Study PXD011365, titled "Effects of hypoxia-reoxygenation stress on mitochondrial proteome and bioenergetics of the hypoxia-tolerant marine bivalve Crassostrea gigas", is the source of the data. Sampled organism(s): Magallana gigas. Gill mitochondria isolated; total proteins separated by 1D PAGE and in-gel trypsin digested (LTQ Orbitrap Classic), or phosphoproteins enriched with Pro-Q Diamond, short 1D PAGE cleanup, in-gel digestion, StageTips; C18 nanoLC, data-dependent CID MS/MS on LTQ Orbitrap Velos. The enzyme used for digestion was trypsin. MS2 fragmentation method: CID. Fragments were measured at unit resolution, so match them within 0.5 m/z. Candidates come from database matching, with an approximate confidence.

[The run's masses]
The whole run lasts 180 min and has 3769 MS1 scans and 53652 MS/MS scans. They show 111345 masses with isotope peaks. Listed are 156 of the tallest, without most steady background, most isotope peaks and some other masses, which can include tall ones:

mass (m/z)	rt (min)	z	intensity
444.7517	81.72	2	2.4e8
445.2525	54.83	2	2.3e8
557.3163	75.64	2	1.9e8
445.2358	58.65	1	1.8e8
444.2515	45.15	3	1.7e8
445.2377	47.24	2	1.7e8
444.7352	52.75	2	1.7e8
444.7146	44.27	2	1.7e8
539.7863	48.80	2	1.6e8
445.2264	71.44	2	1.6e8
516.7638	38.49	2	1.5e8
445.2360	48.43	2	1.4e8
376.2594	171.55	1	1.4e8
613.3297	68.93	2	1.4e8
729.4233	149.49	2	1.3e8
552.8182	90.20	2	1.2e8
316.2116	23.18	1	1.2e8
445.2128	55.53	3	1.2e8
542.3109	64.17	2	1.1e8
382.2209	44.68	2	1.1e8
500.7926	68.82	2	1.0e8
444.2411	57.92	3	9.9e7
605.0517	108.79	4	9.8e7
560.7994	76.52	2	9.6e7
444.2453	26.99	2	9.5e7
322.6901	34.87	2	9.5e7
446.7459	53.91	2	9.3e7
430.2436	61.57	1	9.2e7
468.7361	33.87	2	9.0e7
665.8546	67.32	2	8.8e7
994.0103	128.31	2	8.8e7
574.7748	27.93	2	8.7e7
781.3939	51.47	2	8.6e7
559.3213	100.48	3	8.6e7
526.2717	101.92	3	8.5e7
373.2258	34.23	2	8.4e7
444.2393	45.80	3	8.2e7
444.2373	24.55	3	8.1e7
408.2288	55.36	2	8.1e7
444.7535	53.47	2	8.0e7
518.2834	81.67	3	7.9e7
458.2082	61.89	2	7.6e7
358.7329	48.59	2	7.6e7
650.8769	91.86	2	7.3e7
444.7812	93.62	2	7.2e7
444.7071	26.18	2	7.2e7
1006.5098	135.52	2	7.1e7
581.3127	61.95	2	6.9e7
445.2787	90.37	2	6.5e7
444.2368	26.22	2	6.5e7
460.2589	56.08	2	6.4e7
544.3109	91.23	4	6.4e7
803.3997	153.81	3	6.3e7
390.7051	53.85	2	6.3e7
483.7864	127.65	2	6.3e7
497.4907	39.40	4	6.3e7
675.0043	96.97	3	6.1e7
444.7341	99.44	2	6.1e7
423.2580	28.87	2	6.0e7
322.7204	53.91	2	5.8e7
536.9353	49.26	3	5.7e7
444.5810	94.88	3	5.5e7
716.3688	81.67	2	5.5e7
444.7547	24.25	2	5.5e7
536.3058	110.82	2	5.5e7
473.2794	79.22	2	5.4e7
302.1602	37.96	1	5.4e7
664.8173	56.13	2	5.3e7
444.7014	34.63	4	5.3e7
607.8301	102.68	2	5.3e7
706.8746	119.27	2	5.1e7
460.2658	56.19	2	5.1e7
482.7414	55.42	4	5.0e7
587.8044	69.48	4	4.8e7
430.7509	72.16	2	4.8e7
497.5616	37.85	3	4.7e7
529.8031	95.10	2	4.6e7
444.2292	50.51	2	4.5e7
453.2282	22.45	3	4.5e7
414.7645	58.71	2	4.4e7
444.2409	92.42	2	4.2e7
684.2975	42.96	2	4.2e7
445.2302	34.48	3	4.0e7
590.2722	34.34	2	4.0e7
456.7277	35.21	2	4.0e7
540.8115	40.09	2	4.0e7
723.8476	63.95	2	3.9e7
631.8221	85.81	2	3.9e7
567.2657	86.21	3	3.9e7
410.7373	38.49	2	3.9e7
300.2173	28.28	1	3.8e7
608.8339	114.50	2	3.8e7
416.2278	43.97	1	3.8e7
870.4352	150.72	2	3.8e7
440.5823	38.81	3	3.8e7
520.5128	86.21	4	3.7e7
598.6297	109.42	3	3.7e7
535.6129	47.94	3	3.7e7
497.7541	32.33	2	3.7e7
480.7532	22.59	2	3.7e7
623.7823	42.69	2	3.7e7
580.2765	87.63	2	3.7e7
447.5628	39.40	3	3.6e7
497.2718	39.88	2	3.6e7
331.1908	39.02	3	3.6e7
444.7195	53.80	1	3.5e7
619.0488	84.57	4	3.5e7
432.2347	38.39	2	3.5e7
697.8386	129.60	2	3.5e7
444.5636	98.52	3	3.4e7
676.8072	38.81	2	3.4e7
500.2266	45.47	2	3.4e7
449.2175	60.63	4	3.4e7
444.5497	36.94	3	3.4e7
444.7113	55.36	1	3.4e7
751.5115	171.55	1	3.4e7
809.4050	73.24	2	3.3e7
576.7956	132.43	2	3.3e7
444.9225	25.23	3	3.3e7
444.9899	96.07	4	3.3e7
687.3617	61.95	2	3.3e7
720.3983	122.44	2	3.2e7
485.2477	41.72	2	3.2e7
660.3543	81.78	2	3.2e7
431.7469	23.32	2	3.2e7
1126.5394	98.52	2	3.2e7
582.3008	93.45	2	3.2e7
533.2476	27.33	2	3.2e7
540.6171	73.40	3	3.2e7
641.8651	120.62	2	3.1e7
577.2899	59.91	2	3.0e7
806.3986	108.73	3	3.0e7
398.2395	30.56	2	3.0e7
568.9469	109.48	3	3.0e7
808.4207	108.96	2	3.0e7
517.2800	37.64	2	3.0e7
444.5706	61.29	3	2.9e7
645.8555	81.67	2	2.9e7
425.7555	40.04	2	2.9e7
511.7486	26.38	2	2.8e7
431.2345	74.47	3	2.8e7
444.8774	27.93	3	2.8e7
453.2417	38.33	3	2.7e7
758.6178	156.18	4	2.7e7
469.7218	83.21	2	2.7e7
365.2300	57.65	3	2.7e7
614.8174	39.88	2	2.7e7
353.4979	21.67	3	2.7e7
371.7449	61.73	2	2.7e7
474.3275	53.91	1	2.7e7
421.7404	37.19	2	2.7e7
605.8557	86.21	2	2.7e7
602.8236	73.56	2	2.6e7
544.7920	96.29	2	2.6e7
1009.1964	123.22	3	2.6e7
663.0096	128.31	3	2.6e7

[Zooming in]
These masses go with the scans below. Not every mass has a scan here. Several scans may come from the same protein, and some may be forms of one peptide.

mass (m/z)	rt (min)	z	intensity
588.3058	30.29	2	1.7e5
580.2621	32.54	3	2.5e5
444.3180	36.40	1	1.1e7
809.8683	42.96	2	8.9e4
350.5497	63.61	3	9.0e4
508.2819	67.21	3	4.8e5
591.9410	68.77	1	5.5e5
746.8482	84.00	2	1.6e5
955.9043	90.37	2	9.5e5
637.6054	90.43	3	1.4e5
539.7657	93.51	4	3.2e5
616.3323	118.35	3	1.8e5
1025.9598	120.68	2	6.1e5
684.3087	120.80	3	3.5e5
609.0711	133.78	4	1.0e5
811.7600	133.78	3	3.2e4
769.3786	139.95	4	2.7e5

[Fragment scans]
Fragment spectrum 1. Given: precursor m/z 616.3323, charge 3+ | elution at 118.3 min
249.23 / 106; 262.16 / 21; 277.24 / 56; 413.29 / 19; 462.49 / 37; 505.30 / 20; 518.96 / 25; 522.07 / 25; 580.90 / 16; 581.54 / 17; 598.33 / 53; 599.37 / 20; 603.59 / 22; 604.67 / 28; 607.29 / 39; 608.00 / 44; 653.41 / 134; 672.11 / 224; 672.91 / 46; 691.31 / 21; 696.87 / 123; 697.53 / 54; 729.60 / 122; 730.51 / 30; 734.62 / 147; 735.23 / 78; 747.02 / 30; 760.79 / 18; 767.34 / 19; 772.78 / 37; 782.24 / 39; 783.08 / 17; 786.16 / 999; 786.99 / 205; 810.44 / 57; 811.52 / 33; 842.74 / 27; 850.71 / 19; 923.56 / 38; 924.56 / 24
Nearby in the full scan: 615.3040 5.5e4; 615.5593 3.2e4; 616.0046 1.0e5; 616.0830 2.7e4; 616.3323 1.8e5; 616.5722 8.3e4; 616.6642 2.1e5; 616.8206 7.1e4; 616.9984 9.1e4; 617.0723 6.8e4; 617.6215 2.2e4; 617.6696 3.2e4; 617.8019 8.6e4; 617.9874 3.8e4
Candidate: unidentified

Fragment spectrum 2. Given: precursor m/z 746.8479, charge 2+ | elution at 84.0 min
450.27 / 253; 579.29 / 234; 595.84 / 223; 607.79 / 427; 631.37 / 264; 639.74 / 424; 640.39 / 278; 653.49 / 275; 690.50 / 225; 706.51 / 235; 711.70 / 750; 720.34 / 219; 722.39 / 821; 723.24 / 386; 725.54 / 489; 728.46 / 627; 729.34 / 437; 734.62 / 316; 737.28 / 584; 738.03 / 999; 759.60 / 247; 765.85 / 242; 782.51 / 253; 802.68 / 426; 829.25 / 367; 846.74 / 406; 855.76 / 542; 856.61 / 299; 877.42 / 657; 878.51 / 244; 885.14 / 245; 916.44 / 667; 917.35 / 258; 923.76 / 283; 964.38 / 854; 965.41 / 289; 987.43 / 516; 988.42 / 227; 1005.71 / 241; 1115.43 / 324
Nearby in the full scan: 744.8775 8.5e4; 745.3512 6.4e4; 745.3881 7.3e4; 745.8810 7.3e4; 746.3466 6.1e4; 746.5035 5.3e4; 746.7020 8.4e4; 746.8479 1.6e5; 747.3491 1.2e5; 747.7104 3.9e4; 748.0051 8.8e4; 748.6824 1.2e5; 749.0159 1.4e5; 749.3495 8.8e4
Candidate: FMVQASSYEFQR
Probability: 99%
Protein: Uncharacterized protein (A0A8W8MXU6, Magallana gigas)
Labelled peaks:
m/z 450.27: y3
m/z 579.29: y4
m/z 829.25: y6
m/z 916.44: y7
m/z 987.43: y8
m/z 1115.43: y9
m/z 607.79: y10++
m/z 738.03: prec-H2O++
m/z 917.35: y7 M+1
m/z 988.42: y8 M+1

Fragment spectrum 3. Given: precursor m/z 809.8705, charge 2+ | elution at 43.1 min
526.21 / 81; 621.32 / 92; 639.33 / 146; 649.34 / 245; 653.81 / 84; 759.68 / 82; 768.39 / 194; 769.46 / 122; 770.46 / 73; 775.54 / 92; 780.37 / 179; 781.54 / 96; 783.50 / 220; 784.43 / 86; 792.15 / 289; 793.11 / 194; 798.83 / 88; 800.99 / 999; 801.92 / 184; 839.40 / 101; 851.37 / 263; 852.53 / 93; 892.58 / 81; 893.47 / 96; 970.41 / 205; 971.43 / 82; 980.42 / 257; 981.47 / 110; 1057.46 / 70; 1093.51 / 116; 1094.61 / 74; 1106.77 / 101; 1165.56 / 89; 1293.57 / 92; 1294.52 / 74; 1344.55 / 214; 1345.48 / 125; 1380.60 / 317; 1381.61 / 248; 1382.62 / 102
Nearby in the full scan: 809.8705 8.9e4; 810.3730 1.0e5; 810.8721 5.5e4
Candidate: THSEALEAMSTADQK
Probability: 99%
Protein: RRM domain-containing protein (A0A8W8HLP8, Magallana gigas)
Labelled peaks:
m/z 649.34: y6
m/z 780.37: y7
m/z 851.37: y8
m/z 980.42: y9
m/z 1093.51: y10
m/z 1293.57: y12
m/z 1380.60: y13
m/z 526.21: b5
m/z 639.33: b6
m/z 768.39: b7
m/z 839.40: b8
m/z 970.41: b9
m/z 1057.46: b10
m/z 1344.55: b13
m/z 621.32: b6-H2O
m/z 800.99: prec-H2O++
m/z 769.46: b7 M+1
m/z 781.54: y7 M+1
m/z 852.53: y8 M+1
m/z 971.43: b9 M+1
m/z 981.47: y9 M+1
m/z 1094.61: y10 M+1
m/z 1294.52: y12 M+1
m/z 1345.48: b13 M+1
m/z 1381.61: y13 M+1

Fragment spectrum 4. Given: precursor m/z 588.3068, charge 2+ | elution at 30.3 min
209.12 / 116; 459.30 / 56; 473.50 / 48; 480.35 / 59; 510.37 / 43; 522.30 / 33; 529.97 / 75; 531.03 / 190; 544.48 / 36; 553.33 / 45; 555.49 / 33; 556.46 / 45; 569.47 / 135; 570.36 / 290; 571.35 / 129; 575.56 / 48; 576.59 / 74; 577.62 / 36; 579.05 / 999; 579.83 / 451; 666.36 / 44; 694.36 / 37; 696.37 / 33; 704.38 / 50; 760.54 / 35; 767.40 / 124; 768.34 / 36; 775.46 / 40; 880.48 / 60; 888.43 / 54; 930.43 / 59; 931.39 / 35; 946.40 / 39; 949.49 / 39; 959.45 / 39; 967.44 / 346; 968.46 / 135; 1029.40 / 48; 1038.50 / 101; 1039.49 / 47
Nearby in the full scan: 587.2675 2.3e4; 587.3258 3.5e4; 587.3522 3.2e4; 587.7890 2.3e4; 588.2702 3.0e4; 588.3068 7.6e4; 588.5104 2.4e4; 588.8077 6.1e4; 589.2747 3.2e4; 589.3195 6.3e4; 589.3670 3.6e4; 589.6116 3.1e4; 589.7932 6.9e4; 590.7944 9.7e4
Candidate: HASLTGEAYVK
Probability: 99%
Protein: RRM domain-containing protein (A0A8W8HLP8, Magallana gigas)
Labelled peaks:
m/z 480.35: y4
m/z 666.36: y6
m/z 880.48: y8
m/z 967.44: y9
m/z 1038.50: y10
m/z 209.12: b2
m/z 510.37: b5
m/z 696.37: b7
m/z 930.43: b9
m/z 1029.40: b10
m/z 949.49: y9-H2O
m/z 767.40: y7 or b8
m/z 579.05: prec-H2O++
m/z 931.39: b9 M+1
m/z 968.46: y9 M+1
m/z 1039.49: y10 M+1

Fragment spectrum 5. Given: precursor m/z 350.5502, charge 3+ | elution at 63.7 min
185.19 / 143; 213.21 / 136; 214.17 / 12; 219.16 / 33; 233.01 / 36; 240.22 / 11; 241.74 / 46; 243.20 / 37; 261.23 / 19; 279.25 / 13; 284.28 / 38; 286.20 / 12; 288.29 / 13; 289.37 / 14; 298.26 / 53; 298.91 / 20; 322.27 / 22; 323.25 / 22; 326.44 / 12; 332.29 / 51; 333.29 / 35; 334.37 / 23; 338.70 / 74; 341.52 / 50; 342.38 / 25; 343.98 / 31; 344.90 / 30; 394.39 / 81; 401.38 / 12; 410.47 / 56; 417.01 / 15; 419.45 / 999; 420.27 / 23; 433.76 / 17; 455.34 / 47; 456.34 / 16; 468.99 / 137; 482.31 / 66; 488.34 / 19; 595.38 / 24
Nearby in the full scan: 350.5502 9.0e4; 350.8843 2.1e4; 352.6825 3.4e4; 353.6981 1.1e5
Candidate: LVLEIPTHK
Probability: 99%
Protein: VWFA domain-containing protein (A0A8W8I314, Magallana gigas)
Labelled peaks:
m/z 284.28: y2
m/z 482.31: y4
m/z 241.74: y4++
m/z 595.38: y5
m/z 419.45: y7++
m/z 468.99: y8++
m/z 213.21: b2
m/z 455.34: b4
m/z 185.19: a2
m/z 456.34: b4 M+1

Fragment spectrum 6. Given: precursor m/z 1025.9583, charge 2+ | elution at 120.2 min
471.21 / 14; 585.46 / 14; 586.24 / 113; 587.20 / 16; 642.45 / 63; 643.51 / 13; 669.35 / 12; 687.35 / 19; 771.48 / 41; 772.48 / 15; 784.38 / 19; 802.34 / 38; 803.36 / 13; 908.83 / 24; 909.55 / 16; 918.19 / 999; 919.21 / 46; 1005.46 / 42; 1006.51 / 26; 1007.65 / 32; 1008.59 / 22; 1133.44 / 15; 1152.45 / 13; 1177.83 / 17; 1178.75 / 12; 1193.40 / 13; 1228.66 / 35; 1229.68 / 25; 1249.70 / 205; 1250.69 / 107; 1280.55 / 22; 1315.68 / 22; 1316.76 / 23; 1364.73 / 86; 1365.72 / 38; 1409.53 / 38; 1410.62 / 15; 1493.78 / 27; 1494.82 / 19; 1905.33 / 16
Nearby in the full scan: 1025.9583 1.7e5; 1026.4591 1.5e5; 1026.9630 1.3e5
Candidate: SEPDEEDPFSFEGPEIVK
Probability: 99%
Protein: Nucleosome assembly protein 1-like 4 (CGI_10003086, K1QKW8, Magallana gigas)
Labelled peaks:
m/z 585.46: y5
m/z 642.45: y6
m/z 771.48: y7
m/z 1005.46: y9
m/z 1249.70: y11
m/z 1364.73: y12
m/z 1493.78: y13
m/z 918.19: y16++
m/z 802.34: b7
m/z 1133.44: b10
m/z 1280.55: b11
m/z 1409.53: b12
m/z 643.51: y6 M+1
m/z 772.48: y7 M+1
m/z 803.36: b7 M+1
m/z 1006.51: y9 M+1
m/z 1250.69: y11 M+1
m/z 1365.72: y12 M+1
m/z 1410.62: b12 M+1
m/z 1494.82: y13 M+1

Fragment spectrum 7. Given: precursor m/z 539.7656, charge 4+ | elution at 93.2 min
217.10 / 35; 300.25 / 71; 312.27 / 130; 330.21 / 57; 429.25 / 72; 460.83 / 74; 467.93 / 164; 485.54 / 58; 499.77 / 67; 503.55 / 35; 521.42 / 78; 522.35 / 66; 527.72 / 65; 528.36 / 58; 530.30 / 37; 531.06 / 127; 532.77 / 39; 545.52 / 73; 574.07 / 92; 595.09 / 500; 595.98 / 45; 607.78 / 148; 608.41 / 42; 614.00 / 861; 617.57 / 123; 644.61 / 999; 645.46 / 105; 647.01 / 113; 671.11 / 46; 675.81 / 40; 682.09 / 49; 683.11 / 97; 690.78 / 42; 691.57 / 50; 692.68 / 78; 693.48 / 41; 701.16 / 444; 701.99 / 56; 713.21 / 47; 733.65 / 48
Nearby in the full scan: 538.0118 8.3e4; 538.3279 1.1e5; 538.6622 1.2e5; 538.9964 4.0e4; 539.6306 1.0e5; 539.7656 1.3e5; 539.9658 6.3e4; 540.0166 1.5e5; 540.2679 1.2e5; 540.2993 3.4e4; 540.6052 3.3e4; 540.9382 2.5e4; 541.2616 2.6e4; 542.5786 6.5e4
Candidate: MSVPEFTMSPPHAVFVHSR
Probability: 99%
Protein: RRM domain-containing protein (A0A8W8HLP8, Magallana gigas)
Labelled peaks:
m/z 574.07: y10++
m/z 617.57: y11++
m/z 683.11: y12++
m/z 614.00: y16+++
m/z 647.01: y17+++

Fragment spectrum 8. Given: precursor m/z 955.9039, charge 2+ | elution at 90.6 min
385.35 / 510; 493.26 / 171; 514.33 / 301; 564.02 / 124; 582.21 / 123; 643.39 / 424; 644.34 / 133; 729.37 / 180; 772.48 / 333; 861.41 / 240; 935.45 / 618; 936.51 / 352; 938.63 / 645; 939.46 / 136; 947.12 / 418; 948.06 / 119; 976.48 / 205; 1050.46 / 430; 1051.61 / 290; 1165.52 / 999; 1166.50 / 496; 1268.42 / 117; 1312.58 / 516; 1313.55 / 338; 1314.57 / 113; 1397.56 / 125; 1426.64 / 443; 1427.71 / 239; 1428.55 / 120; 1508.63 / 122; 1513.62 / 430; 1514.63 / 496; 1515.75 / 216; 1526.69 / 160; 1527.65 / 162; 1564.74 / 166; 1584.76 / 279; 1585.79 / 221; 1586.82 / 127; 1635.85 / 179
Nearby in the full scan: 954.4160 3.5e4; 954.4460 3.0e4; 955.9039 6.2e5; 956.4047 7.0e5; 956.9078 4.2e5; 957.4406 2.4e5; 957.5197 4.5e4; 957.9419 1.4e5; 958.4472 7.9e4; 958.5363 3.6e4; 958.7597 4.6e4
Candidate: GPGDASNFDDYEEEPLR
Probability: 99%
Protein: cAMP-dependent protein kinase (A0A8W8JS02, Magallana gigas)
Labelled peaks:
m/z 385.35: y3
m/z 514.33: y4
m/z 643.39: y5
m/z 772.48: y6
m/z 935.45: y7
m/z 1050.46: y8
m/z 1165.52: y9
m/z 1312.58: y10
m/z 1426.64: y11
m/z 1513.62: y12
m/z 1584.76: y13
m/z 861.41: b9
m/z 976.48: b10
m/z 1268.42: b12
m/z 1397.56: b13
m/z 1526.69: b14
m/z 582.21: b7-NH3
m/z 729.37: b8-NH3
m/z 1508.63: b14-H2O
m/z 947.12: prec-H2O++
m/z 644.34: y5 M+1
m/z 936.51: y7 M+1
m/z 1051.61: y8 M+1
m/z 1166.50: y9 M+1
m/z 1313.55: y10 M+1
m/z 1427.71: y11 M+1
m/z 1514.63: y12 M+1
m/z 1527.65: b14 M+1
m/z 1585.79: y13 M+1

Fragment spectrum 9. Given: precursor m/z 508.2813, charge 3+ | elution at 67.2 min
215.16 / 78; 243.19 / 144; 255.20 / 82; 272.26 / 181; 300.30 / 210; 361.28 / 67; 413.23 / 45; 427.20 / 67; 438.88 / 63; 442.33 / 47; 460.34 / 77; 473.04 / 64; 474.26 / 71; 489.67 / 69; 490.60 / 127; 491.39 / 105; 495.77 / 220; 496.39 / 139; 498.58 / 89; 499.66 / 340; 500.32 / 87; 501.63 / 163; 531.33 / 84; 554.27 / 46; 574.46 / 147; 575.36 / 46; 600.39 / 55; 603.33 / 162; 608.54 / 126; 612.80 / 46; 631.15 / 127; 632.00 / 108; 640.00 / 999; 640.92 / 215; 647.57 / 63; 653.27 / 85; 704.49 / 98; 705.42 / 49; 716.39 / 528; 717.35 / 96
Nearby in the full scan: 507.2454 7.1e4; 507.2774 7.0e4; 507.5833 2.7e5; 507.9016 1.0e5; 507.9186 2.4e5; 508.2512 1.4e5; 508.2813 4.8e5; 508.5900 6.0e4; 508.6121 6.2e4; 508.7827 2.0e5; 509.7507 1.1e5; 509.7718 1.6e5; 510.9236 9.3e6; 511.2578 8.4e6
Candidate: not identified

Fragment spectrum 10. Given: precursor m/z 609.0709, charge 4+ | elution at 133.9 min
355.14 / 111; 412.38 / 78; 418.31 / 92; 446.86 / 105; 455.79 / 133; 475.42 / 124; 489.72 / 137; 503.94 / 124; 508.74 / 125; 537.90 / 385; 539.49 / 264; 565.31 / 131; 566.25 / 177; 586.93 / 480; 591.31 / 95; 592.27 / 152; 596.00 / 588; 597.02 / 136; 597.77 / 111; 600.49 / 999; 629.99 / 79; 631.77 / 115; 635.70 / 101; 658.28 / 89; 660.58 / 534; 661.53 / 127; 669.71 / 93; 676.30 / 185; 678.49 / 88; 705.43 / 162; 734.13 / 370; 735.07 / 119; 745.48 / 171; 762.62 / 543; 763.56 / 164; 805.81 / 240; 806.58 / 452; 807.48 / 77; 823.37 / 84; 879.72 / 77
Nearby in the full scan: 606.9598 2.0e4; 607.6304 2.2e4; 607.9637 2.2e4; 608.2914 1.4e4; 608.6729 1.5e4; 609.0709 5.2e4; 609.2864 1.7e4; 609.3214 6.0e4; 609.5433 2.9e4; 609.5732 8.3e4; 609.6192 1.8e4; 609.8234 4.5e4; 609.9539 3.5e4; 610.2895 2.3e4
Candidate: QDIATFFSGFEIAPHGIMKPVK
Probability: 90%
Protein: a variant or close relative of RRM domain-containing protein (A0A8W8HLP8, Magallana gigas)
Labelled peaks:
m/z 503.94: y9++
m/z 539.49: y10++
m/z 596.00: y11++
m/z 660.58: y12++
m/z 734.13: y13++
m/z 762.62: y14++
m/z 805.81: y15++
m/z 537.90: y15+++
m/z 879.72: y16++
m/z 586.93: y16+++
m/z 676.30: b6
m/z 823.37: b7
m/z 412.38: b7++
m/z 658.28: b6-H2O
m/z 705.43: b13-H2O++

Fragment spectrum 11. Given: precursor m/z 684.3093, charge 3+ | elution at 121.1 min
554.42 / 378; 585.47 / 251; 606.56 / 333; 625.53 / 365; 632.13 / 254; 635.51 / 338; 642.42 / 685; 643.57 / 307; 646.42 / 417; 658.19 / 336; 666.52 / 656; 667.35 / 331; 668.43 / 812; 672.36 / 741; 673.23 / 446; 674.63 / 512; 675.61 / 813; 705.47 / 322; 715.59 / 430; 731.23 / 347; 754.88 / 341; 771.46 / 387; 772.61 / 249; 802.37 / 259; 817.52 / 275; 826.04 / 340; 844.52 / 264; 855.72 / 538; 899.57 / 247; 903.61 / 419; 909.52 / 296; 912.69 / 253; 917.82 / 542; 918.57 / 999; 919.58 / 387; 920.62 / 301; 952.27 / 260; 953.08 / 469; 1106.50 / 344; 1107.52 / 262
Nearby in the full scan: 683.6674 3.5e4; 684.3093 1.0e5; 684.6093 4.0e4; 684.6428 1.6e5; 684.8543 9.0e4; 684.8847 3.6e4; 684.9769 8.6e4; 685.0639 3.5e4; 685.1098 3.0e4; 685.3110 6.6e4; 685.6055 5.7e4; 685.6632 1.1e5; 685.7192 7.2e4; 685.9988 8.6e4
The same neutral mass as scan 6, at another charge. The peaks in common include that scan's b7, y5, y6, y7 and y16++.
Candidate: SEPDEEDPFSFEGPEIVK
Probability: 90%
Protein: Nucleosome assembly protein 1-like 4 (CGI_10003086, K1QKW8, Magallana gigas)
Labelled peaks:
m/z 585.47: y5
m/z 642.42: y6
m/z 771.46: y7
m/z 918.57: y8
m/z 625.53: y11++
m/z 917.82: y16++
m/z 802.37: b7
m/z 899.57: b8
m/z 705.47: b12++
m/z 903.61: b16++
m/z 953.08: b17++
m/z 643.57: y6 M+1
m/z 772.61: y7 M+1
m/z 919.58: y8 M+1

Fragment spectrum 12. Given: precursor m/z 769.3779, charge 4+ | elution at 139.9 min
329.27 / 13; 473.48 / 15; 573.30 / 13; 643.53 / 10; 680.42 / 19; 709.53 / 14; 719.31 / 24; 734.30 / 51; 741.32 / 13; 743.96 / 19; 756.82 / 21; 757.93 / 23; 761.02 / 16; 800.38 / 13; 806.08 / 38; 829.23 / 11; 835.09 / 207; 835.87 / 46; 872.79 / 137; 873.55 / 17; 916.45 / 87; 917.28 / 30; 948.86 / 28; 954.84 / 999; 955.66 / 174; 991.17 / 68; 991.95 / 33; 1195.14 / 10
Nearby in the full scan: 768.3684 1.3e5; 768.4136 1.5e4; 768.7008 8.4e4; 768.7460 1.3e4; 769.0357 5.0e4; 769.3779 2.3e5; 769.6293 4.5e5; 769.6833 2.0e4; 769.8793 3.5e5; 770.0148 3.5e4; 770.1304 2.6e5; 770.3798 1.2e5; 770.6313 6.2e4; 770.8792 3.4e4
Candidate: NVDMLSEMVQEHDEPILQHLQDVQVK
Probability: 90%
Protein: Nucleosome assembly protein 1-like 4 (CGI_10003086, K1QKW8, Magallana gigas)
Labelled peaks:
m/z 719.31: y18+++
m/z 806.08: y20+++
m/z 835.09: y21+++
m/z 872.79: y22+++
m/z 916.45: y23+++
m/z 954.84: y24+++
m/z 329.27: b3
m/z 991.17: b17++

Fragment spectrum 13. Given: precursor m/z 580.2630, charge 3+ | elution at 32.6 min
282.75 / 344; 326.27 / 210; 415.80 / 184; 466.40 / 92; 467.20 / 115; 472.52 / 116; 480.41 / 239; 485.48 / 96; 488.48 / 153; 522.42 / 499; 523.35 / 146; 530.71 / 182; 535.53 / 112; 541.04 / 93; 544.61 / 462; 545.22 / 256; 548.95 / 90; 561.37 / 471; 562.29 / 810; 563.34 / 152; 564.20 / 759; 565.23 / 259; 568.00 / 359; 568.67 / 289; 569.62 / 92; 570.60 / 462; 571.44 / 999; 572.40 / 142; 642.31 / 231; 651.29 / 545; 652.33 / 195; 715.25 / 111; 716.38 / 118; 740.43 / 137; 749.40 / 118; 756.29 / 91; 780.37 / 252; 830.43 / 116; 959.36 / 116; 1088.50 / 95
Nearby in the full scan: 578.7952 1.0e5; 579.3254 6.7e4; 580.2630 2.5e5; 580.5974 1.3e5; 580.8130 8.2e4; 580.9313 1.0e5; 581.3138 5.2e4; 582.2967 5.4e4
Candidate: IKETDQDEESPYER
Probability: 99%
Protein: Serine/threonine-protein kinase phg2 (CGI_10012078, K1R098, Magallana gigas)
Labelled peaks:
m/z 467.20: y3
m/z 564.20: y4
m/z 282.75: y4++
m/z 651.29: y5
m/z 326.27: y5++
m/z 780.37: y6
m/z 749.40: y12++
m/z 715.25: b6
m/z 830.43: b7
m/z 415.80: b7++
m/z 959.36: b8
m/z 480.41: b8++
m/z 1088.50: b9
m/z 544.61: b9++
m/z 740.43: y12-H2O++
m/z 565.23: y4 M+1
m/z 652.33: y5 M+1

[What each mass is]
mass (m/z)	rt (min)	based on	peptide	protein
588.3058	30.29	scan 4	HASLTGEAYVK	RRM domain-containing protein (A0A8W8HLP8)
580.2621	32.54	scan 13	IKETDQDEESPYER	Serine/threonine-protein kinase phg2 (K1R098)
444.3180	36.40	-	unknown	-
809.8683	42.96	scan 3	THSEALEAMSTADQK	RRM domain-containing protein (A0A8W8HLP8)
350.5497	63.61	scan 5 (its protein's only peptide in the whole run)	LVLEIPTHK	VWFA domain-containing protein (A0A8W8I314) (rests on one peptide)
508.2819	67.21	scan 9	unknown	-
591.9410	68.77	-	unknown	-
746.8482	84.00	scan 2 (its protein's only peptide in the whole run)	FMVQASSYEFQR	Uncharacterized protein (A0A8W8MXU6) (rests on one peptide)
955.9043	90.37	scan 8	GPGDASNFDDYEEEPLR	cAMP-dependent protein kinase (A0A8W8JS02)
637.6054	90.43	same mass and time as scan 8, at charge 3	GPGDASNFDDYEEEPLR	cAMP-dependent protein kinase (A0A8W8JS02)
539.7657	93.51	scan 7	MSVPEFTMSPPHAVFVHSR	RRM domain-containing protein (A0A8W8HLP8)
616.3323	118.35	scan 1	unknown	-
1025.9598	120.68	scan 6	SEPDEEDPFSFEGPEIVK	Nucleosome assembly protein 1-like 4 (K1QKW8)
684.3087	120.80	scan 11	SEPDEEDPFSFEGPEIVK	Nucleosome assembly protein 1-like 4 (K1QKW8)
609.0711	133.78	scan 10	QDIATFFSGFEIAPHGIMKPVK	a variant or close relative of RRM domain-containing protein (A0A8W8HLP8)
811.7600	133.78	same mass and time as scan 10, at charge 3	QDIATFFSGFEIAPHGIMKPVK	a variant or close relative of RRM domain-containing protein (A0A8W8HLP8)
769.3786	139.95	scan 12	NVDMLSEMVQEHDEPILQHLQDVQVK	Nucleosome assembly protein 1-like 4 (K1QKW8)

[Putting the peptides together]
- Scans 3, 4, 7 and 10: 4 peptides of RRM domain-containing protein (A0A8W8HLP8, Magallana gigas) or of its close relatives.
- Scans 6, 11 and 12: 2 peptides of Nucleosome assembly protein 1-like 4 (CGI_10003086, K1QKW8, Magallana gigas). These scans cover residues 215-240 and 274-291 of its 430 residues.